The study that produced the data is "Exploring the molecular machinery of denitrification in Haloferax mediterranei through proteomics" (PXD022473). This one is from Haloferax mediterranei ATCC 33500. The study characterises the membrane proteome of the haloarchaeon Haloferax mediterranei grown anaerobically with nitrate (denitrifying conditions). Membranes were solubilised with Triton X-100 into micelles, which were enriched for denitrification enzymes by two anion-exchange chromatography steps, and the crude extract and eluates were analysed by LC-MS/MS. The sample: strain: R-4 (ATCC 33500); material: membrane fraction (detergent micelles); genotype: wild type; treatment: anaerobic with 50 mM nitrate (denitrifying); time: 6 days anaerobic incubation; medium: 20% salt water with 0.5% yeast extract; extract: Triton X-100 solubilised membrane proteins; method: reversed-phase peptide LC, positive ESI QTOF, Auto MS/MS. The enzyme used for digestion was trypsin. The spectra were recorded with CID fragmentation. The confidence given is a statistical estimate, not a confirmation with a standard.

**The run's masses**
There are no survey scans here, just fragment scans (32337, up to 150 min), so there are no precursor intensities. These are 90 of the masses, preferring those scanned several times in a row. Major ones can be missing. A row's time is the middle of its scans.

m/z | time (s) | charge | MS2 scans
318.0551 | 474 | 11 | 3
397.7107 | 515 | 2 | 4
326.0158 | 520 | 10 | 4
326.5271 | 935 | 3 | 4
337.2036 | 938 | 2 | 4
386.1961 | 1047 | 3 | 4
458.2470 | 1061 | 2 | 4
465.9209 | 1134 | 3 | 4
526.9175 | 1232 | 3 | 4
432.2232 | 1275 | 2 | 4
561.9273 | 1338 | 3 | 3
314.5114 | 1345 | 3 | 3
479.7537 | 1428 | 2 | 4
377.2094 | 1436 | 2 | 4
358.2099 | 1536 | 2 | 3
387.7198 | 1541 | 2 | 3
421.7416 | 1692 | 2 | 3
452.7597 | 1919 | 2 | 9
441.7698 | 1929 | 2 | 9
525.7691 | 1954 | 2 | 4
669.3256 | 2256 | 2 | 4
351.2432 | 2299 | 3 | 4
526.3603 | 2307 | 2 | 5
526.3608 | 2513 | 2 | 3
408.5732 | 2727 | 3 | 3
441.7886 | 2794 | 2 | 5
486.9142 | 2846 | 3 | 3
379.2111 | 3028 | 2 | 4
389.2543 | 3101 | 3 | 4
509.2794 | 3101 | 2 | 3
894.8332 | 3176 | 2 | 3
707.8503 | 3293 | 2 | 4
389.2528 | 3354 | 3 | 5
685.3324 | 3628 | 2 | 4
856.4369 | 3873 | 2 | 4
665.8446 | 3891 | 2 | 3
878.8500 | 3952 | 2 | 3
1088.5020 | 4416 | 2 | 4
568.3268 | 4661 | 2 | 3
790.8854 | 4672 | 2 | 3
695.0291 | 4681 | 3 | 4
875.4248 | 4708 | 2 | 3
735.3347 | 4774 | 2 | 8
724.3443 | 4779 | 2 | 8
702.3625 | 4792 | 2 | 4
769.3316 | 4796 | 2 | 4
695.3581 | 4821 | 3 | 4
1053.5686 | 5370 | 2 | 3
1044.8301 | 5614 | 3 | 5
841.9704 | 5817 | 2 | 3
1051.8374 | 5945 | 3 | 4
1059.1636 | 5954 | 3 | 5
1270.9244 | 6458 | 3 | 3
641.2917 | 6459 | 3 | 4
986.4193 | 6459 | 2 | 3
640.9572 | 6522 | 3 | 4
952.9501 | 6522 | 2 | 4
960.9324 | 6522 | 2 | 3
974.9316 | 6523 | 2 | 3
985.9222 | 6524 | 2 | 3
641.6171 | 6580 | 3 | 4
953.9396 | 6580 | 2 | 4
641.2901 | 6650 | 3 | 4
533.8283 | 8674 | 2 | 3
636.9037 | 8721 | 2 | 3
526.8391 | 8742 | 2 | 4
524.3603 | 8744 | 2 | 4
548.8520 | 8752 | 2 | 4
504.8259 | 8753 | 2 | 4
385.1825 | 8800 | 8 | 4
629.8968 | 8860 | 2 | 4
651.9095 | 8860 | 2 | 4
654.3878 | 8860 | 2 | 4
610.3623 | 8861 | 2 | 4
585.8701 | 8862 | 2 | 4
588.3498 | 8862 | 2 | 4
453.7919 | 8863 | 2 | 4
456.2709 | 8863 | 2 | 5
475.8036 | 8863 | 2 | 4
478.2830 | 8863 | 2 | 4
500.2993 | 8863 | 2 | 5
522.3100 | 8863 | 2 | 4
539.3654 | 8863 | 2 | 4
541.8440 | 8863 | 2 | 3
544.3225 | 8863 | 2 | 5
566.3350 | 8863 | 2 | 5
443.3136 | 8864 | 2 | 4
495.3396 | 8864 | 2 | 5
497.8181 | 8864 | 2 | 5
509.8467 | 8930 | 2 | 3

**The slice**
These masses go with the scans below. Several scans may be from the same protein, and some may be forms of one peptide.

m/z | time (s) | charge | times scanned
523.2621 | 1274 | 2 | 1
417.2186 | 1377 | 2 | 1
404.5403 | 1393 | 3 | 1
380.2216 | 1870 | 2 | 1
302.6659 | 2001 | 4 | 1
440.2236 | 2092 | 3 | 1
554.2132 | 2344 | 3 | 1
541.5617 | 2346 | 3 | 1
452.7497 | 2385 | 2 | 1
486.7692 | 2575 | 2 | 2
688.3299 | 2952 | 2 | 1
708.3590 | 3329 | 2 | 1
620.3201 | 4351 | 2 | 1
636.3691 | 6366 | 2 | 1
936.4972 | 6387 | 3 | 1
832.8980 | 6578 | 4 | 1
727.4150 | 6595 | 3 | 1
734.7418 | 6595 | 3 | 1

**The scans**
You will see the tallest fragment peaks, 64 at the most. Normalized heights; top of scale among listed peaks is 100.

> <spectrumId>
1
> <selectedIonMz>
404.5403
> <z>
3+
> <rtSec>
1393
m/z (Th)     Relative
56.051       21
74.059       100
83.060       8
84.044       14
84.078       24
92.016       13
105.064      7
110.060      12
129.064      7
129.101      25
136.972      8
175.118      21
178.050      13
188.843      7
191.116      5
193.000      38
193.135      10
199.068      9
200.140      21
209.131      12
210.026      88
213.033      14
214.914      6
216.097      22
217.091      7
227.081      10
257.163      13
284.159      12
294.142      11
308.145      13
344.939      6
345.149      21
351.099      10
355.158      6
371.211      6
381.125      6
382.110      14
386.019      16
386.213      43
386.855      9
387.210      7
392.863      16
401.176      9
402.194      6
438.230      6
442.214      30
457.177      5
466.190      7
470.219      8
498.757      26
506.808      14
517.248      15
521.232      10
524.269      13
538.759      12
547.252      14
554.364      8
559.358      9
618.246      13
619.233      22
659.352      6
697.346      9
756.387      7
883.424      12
ID: no confident match

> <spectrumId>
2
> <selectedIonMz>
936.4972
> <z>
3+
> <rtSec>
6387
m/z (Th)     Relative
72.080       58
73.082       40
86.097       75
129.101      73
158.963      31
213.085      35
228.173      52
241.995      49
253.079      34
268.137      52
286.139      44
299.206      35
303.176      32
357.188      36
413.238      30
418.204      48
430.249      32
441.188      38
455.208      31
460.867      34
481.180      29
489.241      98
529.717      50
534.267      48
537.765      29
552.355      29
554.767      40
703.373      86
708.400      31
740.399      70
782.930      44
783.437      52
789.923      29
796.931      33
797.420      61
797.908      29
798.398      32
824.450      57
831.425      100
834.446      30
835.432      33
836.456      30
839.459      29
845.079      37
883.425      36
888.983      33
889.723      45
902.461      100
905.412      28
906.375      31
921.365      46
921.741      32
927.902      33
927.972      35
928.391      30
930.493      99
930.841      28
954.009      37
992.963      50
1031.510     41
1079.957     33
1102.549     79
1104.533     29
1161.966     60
ID: VKPNLVLSEASPDELIAEAQTLADQR
Probability: 99%
Source protein: Type I phosphodiesterase/nucleotide pyrophosphatase (HFX_1586, I3R4Y2)
Marked peaks: 72.080 (V immonium) | 86.097 (L/I immonium) | 228.173 (b2) | 303.176 (y2) | 418.204 (y3) | 489.241 (y4) | 552.355 (b5) | 703.373 (y6) | 740.399 (b14 2+) | 796.931 (b15 2+) | 831.425 (y7) | 835.432 (y15 2+) | 888.983 (b17 2+) | 902.461 (y8) | 930.493 (precursor-H2O 3+) | 930.841 (precursor-NH3 3+) | 1031.510 (y9) | 1102.549 (y10)

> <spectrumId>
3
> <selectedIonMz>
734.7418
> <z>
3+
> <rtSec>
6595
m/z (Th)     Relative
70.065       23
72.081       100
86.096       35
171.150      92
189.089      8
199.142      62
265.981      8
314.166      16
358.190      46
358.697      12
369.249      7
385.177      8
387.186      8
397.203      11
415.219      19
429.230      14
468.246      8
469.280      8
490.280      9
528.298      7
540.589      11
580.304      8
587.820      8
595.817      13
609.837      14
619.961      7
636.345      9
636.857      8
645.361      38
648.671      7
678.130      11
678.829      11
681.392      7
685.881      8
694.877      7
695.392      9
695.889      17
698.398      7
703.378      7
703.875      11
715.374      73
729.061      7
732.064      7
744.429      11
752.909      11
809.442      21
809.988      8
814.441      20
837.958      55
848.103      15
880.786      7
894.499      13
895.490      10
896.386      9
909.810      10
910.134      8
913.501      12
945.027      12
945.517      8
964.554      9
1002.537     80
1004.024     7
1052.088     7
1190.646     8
ID: unidentified

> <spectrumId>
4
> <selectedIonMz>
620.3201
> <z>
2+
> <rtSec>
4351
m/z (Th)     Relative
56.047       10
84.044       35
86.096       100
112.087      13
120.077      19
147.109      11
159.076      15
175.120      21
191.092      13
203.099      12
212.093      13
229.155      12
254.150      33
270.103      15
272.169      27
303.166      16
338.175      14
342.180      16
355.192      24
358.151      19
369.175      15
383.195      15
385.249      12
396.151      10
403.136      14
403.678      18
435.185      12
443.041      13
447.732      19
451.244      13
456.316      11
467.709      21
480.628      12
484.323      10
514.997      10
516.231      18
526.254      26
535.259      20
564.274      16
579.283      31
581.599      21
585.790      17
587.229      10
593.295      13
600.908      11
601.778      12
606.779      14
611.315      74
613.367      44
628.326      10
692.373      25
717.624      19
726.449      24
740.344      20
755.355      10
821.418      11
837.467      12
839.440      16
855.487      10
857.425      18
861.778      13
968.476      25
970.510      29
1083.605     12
ID: LGTEFLEFQR
Probability: 99%
Source protein: dCTP deaminase (dcd, I3R295)
Marked peaks: 84.044 (E-H2O immonium) | 86.096 (L/I immonium) | 112.087 (R-NH3 immonium) | 175.120 (y1) | 254.150 (b3-H2O) | 338.175 (y5-NH3 2+) | 383.195 (b4-H2O) | 435.185 (internal-GTEF) | 526.254 (y8-H2O 2+) | 535.259 (y8 2+) | 579.283 (y4) | 611.315 (precursor-H2O 2+) | 692.373 (y5) | 821.418 (y6-H2O) | 839.440 (y6) | 968.476 (y7)

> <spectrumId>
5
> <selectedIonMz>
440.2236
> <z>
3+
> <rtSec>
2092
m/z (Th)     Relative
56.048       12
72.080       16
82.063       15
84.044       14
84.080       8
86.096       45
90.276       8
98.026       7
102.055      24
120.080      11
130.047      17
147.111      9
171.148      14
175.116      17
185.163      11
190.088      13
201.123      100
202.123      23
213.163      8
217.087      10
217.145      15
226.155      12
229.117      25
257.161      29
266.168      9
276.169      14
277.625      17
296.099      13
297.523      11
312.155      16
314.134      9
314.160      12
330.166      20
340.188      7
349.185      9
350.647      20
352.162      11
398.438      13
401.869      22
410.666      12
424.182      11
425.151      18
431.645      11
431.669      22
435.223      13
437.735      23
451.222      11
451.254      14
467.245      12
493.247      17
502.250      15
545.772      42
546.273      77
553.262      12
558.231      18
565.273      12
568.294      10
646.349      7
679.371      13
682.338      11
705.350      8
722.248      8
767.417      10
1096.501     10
ID: DISEIDDEKVR
Probability: 99%
Source protein: DUF8130 domain-containing protein (HFX_0570, I3R235)
Marked peaks: 72.080 (V immonium) | 84.044 (E-H2O immonium) | 84.080 (K-NH3 immonium) | 86.096 (L/I immonium) | 102.055 (E immonium) | 175.116 (y1) | 201.123 (a2) | 202.123 (a2 iso1) | 229.117 (b2) | 257.161 (y2-NH3) | 266.168 (y4 2+) | 312.155 (internal-ISE-H2O) | 330.166 (internal-ISE) | 437.735 (y7 2+) | 493.247 (y8-H2O 2+) | 502.250 (y8 2+) | 545.772 (y9 2+) | 646.349 (y5)

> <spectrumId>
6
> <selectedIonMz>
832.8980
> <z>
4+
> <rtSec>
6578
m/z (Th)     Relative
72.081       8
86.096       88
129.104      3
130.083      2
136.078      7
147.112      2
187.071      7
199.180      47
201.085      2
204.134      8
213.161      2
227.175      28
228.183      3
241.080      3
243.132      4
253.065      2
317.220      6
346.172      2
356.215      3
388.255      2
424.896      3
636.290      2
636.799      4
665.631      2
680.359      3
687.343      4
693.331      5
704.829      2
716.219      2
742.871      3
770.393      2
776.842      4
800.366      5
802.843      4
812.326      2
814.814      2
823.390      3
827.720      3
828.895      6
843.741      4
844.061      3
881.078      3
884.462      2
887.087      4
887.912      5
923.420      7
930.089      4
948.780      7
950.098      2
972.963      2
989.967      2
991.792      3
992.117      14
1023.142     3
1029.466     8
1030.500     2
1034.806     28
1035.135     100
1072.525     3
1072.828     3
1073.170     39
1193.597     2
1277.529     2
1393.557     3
ID: ILEEGEEARDELVAEAEDHIDDAVEYAIGK
Probability: 99%
Source protein: ATP synthase subunit H (atpH, I3R1C5)
Marked peaks: 72.081 (V immonium) | 86.096 (L/I immonium) | 129.104 (y1-H2O) | 136.078 (Y immonium) | 147.112 (y1) | 187.071 (internal-EG) | 199.180 (a2) | 201.085 (internal-EA) | 204.134 (y2) | 213.161 (internal-LV) | 227.175 (b2) | 243.132 (internal-LE) | 317.220 (y3) | 356.215 (b3) | 388.255 (y4) | 636.290 (b11 2+) | 680.359 (y6) | 800.366 (b7) | 823.390 (y15 2+) | 843.741 (y23 3+) | 887.912 (y16 2+) | 923.420 (y17 2+) | 948.780 (y26 3+) | 972.963 (y18 2+) | 991.792 (y27 3+) | 1034.806 (y28 3+) | 1193.597 (y11)

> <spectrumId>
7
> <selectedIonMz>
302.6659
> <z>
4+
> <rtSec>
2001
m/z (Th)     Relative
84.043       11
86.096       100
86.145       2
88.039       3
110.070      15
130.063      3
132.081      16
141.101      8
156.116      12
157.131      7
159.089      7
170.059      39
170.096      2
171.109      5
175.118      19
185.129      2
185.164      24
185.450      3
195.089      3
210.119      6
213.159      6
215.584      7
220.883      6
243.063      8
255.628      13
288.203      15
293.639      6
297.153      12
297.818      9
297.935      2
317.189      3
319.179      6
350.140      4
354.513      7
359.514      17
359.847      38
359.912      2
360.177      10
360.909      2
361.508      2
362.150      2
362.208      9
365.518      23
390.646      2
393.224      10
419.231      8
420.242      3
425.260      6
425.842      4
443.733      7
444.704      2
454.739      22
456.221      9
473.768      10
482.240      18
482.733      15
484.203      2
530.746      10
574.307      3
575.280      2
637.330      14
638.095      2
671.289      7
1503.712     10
ID: LWDRPDHIR
Probability: 90%
Source protein: Type I phosphodiesterase/nucleotide pyrophosphatase (HFX_1586, I3R4Y2)
Marked peaks: 86.096 (L/I immonium) | 88.039 (D immonium) | 110.070 (H immonium) | 159.089 (W immonium) | 175.118 (y1) | 288.203 (y2) | 319.179 (y5 2+) | 365.518 (y8 3+) | 425.260 (y3) | 454.739 (y7 2+) | 637.330 (y5)

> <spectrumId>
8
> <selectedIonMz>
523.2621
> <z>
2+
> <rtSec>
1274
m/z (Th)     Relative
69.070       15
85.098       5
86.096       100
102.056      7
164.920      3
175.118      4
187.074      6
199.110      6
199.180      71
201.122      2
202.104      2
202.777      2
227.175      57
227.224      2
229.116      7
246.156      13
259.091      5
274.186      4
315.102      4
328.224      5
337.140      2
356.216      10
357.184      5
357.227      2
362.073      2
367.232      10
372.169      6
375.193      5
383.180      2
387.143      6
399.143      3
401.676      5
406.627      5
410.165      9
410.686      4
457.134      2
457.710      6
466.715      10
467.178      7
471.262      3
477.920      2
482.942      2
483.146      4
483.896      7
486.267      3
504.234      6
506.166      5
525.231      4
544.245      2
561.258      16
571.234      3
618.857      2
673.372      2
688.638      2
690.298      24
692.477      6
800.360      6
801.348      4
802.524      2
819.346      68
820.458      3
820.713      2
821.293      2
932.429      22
Relative to scan 6, the neutral mass is about 2283.05 Da lighter. The peaks in common include scan 6's b2, b3 and b7.
ID: ILEEGEEAR
Probability: 99%
Source protein: ATP synthase subunit H (atpH, I3R1C5)
Marked peaks: 86.096 (L/I immonium) | 175.118 (y1) | 199.180 (a2) | 227.175 (b2) | 246.156 (y2) | 259.091 (internal-EE) | 328.224 (a3) | 337.140 (y6-NH3 2+) | 356.216 (b3) | 357.184 (y3-H2O) | 375.193 (y3) | 457.710 (y8-H2O 2+) | 466.715 (y8 2+) | 504.234 (y4) | 544.245 (y5-NH3) | 561.258 (y5) | 690.298 (y6) | 800.360 (b7) | 801.348 (y7-H2O) | 819.346 (y7) | 932.429 (y8)

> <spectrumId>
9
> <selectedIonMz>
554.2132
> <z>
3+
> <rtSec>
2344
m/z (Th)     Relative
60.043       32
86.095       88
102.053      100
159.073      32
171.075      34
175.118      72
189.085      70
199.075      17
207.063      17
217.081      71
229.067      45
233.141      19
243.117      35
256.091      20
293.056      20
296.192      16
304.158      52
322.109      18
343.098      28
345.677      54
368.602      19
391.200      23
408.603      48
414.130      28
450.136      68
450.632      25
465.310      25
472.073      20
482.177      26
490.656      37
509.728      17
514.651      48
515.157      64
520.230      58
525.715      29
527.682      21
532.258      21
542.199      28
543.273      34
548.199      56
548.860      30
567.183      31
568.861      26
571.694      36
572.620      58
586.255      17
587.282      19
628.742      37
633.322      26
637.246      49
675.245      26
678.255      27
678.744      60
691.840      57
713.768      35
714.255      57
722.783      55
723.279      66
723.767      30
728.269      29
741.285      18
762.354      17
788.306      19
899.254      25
ID: SEAEEEADELESER plus a potassium ion in place of a proton (+37.956 Da), site not determined
Probability: 90%
Source protein: ATP synthase subunit H (atpH, I3R1C5)
Marked peaks: 60.043 (a1) | 86.095 (L/I immonium) | 102.053 (E immonium) | 175.118 (y1) | 189.085 (a2) | 199.075 (b2-H2O) | 217.081 (b2) | 304.158 (y2) | 391.200 (y3) | 520.230 (y4) | 548.199 (precursor-H2O 3+) | 633.322 (y5) | 675.245 (b6) | 678.255 (y11-H2O 2+) | 678.744 (y11-NH3 2+) | 713.768 (y12-H2O 2+) | 714.255 (y12-NH3 2+) | 722.783 (y12 2+) | 723.279 (y12 2+ iso1) | 728.269 (b7-H2O) | 762.354 (y6) | 899.254 (b8)

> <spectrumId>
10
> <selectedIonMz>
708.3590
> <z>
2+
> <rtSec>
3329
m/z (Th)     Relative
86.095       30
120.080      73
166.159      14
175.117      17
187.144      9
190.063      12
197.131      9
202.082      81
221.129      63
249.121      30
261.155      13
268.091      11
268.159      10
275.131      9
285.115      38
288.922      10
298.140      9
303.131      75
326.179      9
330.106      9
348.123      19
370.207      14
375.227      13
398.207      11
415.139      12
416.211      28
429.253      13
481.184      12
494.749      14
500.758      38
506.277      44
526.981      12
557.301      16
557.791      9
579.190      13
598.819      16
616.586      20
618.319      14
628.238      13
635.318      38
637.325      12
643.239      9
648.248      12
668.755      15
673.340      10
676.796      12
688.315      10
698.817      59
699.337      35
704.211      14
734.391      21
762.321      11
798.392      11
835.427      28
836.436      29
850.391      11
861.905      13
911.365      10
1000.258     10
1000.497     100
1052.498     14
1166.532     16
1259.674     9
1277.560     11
ID: SNTLPDGLADTVGR
Probability: 90%
Source protein: DUF8130 domain-containing protein (HFX_0570, I3R235)
Marked peaks: 86.095 (L/I immonium) | 175.117 (y1) | 202.082 (b2) | 275.131 (a3) | 285.115 (b3-H2O) | 303.131 (b3) | 398.207 (b4-H2O) | 416.211 (b4) | 500.758 (y10 2+) | 557.301 (y11 2+) | 598.819 (y12-H2O 2+) | 618.319 (y6) | 798.392 (b8) | 1000.497 (y10)

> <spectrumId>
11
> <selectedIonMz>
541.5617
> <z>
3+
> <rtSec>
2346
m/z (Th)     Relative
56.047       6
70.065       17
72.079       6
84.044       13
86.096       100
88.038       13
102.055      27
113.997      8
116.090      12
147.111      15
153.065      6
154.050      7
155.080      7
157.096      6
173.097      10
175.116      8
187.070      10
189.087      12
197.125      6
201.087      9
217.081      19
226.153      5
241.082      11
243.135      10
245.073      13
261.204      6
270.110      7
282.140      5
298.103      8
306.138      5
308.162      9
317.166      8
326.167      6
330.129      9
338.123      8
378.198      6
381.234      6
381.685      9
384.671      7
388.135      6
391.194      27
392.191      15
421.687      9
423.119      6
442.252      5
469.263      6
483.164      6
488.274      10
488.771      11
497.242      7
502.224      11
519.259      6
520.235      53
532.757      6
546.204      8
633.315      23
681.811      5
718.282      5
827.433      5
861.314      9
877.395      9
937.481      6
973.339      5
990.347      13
Relative to scan 9, this peptide measures about 37.95 Da lighter. The peaks in common include scan 9's b2, y1, y3, y4 and y5. Moved by the same mass: that scan's b8 to 861.314.
ID: SEAEEEADELESER
Probability: 99%
Source protein: ATP synthase subunit H (atpH, I3R1C5)
Marked peaks: 84.044 (E-H2O immonium) | 86.096 (L/I immonium) | 88.038 (D immonium) | 102.055 (E immonium) | 175.116 (y1) | 187.070 (internal-AD) | 189.087 (a2) | 201.087 (internal-EA) | 217.081 (b2) | 243.135 (internal-EL) | 270.110 (b3-H2O) | 308.162 (y5-H2O 2+) | 317.166 (y5 2+) | 330.129 (internal-EAE) | 381.685 (y6 2+) | 388.135 (internal-EEE) | 391.194 (y3) | 502.224 (y4-H2O) | 520.235 (y4) | 546.204 (b5) | 633.315 (y5) | 861.314 (b8) | 877.395 (y7) | 990.347 (b9)

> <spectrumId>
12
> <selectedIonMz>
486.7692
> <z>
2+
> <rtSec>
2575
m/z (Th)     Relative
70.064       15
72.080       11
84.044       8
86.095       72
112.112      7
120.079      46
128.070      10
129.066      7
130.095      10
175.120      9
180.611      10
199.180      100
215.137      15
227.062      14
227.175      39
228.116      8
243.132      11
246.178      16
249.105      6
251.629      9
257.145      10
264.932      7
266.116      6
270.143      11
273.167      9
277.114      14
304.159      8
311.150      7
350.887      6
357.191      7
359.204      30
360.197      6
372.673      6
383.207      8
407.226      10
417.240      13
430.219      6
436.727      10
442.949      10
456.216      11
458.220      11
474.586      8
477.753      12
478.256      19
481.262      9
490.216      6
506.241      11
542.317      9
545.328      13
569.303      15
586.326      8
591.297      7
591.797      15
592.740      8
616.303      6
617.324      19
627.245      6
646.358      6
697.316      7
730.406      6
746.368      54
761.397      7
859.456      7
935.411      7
ID: LLEAEIER
Probability: 85%
Source protein: Transport ATPase, component for LAO/AO transport systems / LAO/AO transport system kinase (argK, I3R2R4)
Marked peaks: 84.044 (E-H2O immonium) | 86.095 (L/I immonium) | 175.120 (y1) | 199.180 (a2) | 227.175 (b2) | 304.159 (y2) | 417.240 (y3) | 478.256 (precursor-NH3 2+) | 617.324 (y5) | 746.368 (y6) | 859.456 (y7)
Another precursor seems to contribute: RPDSLQDTVAEVK (3+), giving 456.216 (b4) | 545.328 (y5) | 569.303 (b5) | 761.397 (y7)

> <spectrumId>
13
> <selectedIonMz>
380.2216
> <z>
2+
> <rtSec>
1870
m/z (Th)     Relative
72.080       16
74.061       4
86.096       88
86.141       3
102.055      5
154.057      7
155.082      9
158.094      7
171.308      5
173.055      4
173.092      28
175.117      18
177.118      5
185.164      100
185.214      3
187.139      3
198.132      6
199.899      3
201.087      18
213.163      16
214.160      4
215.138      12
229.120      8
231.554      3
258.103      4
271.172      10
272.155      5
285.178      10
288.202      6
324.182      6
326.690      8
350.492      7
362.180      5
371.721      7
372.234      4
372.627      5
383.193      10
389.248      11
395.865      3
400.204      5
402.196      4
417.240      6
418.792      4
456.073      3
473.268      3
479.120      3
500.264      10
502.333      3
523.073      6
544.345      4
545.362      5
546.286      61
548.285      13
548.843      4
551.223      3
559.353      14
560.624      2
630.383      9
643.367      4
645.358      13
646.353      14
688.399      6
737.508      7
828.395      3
ID: AEGLTLR
Probability: 99%
Source protein: Cytochrome C oxidase subunit I (coxA2, I3R5C8)
Marked peaks: 74.061 (T immonium) | 86.096 (L/I immonium) | 102.055 (E immonium) | 158.094 (y1-NH3) | 173.092 (a2) | 175.117 (y1) | 201.087 (b2) | 258.103 (b3) | 271.172 (y2-NH3) | 288.202 (y2) | 389.248 (y3) | 502.333 (y4) | 559.353 (y5) | 688.399 (y6)

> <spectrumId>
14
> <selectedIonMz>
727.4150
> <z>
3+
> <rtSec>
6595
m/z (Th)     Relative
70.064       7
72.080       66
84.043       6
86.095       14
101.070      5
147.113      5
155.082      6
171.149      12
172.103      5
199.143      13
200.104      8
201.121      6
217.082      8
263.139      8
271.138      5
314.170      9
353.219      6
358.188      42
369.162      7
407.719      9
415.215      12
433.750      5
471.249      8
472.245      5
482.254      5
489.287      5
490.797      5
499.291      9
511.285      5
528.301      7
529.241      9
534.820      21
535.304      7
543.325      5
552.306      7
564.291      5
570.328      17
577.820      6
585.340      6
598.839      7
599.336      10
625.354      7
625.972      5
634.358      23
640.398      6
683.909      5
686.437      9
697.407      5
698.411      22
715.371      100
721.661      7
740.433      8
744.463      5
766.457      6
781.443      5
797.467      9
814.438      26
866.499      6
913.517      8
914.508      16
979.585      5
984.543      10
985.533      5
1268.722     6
ID: VVDTLGLVSLAQAVVPESVQR
Probability: 99%
Source protein: Type I phosphodiesterase/nucleotide pyrophosphatase (HFX_1586, I3R4Y2)
Marked peaks: 70.064 (P immonium) | 72.080 (V immonium) | 84.043 (E-H2O immonium) | 86.095 (L/I immonium) | 101.070 (Q immonium) | 171.149 (a2) | 199.143 (b2) | 200.104 (internal-AQ) | 201.121 (internal-SL) | 217.082 (internal-DT) | 271.138 (internal-AQA) | 314.170 (b3) | 358.188 (y6 2+) | 407.719 (y7 2+) | 415.215 (b4) | 472.245 (y4-NH3) | 528.301 (b5) | 698.411 (b7) | 715.371 (y6) | 797.467 (b8) | 814.438 (y7) | 866.499 (b9-H2O) | 913.517 (y8) | 979.585 (b10-H2O) | 984.543 (y9)

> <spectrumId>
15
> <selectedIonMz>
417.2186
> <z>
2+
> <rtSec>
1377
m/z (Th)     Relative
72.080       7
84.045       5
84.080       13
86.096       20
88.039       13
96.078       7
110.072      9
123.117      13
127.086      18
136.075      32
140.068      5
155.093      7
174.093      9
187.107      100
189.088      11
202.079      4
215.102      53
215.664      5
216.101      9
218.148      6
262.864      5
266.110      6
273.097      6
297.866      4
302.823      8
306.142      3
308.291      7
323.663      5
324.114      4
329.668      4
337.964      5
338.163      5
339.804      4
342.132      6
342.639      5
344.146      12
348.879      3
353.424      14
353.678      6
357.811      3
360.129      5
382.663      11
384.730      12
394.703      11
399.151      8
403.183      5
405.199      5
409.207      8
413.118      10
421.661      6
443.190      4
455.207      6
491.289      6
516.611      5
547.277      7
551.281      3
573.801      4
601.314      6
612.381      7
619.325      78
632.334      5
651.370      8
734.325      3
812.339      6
ID: DVEETLK
Probability: 25%
Source protein: Type I phosphodiesterase/nucleotide pyrophosphatase (HFX_1586, I3R4Y2), if the peptide is right
Marked peaks: 72.080 (V immonium) | 84.045 (E-H2O immonium) | 84.080 (K-NH3 immonium) | 86.096 (L/I immonium) | 88.039 (a1) | 187.107 (a2) | 215.102 (b2) | 344.146 (b3) | 601.314 (y5-H2O) | 619.325 (y5)

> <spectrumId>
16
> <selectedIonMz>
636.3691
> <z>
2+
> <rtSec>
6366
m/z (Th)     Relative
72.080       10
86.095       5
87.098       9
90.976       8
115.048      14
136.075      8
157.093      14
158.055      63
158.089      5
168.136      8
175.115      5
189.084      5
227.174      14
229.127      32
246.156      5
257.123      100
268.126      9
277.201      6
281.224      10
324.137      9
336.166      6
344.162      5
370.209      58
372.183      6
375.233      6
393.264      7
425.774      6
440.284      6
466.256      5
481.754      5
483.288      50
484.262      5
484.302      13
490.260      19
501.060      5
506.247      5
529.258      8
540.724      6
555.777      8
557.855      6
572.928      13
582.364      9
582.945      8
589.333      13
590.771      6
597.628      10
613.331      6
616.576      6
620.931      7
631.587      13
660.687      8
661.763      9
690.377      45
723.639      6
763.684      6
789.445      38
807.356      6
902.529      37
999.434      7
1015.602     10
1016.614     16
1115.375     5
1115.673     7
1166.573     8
ID: no confident match

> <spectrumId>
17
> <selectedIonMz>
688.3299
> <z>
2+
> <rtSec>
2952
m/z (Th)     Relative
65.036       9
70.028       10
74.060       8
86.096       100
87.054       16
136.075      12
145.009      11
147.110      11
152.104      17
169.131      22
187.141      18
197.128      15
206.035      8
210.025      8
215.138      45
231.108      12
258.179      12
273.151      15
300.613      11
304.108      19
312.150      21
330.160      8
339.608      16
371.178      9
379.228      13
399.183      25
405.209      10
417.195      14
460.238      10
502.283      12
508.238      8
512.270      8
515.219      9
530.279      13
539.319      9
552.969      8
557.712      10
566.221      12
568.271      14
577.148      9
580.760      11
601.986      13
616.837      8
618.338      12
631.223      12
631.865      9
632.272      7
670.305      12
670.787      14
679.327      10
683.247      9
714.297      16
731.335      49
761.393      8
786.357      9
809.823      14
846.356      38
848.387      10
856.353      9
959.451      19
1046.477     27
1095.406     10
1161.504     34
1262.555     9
ID: LTDSLDYYETR
Probability: 90%
Source protein: DUF8130 domain-containing protein (HFX_0570, I3R235)
Marked peaks: 74.060 (T immonium) | 86.096 (L/I immonium) | 136.075 (Y immonium) | 187.141 (a2) | 197.128 (b2-H2O) | 215.138 (b2) | 312.150 (b3-H2O) | 330.160 (b3) | 399.183 (b4-H2O) | 405.209 (y3) | 417.195 (b4) | 502.283 (a5) | 512.270 (b5-H2O) | 530.279 (b5) | 568.271 (y4) | 679.327 (precursor-H2O 2+) | 714.297 (y5-NH3) | 731.335 (y5) | 846.356 (y6) | 959.451 (y7) | 1046.477 (y8) | 1161.504 (y9) | 1262.555 (y10)

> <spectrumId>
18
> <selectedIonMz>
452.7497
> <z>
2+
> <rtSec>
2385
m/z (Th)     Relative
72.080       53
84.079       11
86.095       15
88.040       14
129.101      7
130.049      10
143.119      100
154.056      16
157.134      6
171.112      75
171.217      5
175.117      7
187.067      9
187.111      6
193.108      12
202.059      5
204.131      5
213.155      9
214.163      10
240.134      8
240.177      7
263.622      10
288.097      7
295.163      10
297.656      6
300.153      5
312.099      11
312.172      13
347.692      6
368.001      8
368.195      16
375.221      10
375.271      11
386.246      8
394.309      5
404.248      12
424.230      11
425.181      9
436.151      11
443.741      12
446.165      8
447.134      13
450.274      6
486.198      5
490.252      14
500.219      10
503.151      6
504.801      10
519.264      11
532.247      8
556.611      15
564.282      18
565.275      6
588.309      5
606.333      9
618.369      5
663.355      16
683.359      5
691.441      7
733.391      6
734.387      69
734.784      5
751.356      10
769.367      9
ID: GLAVC[Carbamidomethyl]SIGK
Probability: 99%
Source protein: DUF8130 domain-containing protein (HFX_0570, I3R235)
Marked peaks: 72.080 (V immonium) | 86.095 (L/I immonium) | 129.101 (y1-H2O) | 143.119 (a2) | 171.112 (b2) | 187.111 (y2-NH3) | 204.131 (y2) | 386.246 (y4-H2O) | 404.248 (y4) | 443.741 (precursor-H2O 2+) | 564.282 (y5) | 663.355 (y6) | 683.359 (b7-H2O) | 734.387 (y7)

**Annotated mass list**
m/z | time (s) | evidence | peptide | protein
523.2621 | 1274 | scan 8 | ILEEGEEAR | atpH
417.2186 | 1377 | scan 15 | DVEETLK (only a guess) | Type I phosphodiesterase/nucleotide pyrophosphatase (I3R4Y2), if the peptide is right
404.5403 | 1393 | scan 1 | no label | -
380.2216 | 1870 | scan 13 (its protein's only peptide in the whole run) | AEGLTLR | coxA2 (rests on one peptide)
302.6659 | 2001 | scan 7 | LWDRPDHIR | Type I phosphodiesterase/nucleotide pyrophosphatase (I3R4Y2)
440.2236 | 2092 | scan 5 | DISEIDDEKVR | DUF8130 domain-containing protein (I3R235)
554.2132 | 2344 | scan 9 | SEAEEEADELESER with a potassium ion in place of a proton (+37.956 Da); the site is not settled | atpH
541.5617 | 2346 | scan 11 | SEAEEEADELESER | atpH
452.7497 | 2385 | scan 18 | GLAVC[Carbamidomethyl]SIGK | DUF8130 domain-containing protein (I3R235)
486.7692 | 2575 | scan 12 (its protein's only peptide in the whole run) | LLEAEIER | argK (rests on one peptide)
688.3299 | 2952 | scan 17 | LTDSLDYYETR | DUF8130 domain-containing protein (I3R235)
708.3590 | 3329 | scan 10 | SNTLPDGLADTVGR | DUF8130 domain-containing protein (I3R235)
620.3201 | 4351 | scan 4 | LGTEFLEFQR | dcd
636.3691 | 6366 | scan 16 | no label | -
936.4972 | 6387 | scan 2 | VKPNLVLSEASPDELIAEAQTLADQR | Type I phosphodiesterase/nucleotide pyrophosphatase (I3R4Y2)
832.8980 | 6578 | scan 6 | ILEEGEEARDELVAEAEDHIDDAVEYAIGK | atpH
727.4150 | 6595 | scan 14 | VVDTLGLVSLAQAVVPESVQR | Type I phosphodiesterase/nucleotide pyrophosphatase (I3R4Y2)
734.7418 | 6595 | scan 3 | no label | -

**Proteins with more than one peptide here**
- Scans 2, 7 and 14: 3 peptides of Type I phosphodiesterase/nucleotide pyrophosphatase (HFX_1586, I3R4Y2). These scans cover residues 153-178, 208-216 and 289-309 of its 517 residues. Scan 15 may belong here too.
- Scans 5, 10, 17 and 18: 4 peptides of DUF8130 domain-containing protein (HFX_0570, I3R235). These scans cover residues 118-128, 142-155, 259-267 and 305-315 of its 334 residues.
- Scans 6, 8, 9 and 11: 3 peptides of ATP synthase subunit H (atpH, I3R1C5). These scans cover residues 44-57 and 72-101 of its 110 residues.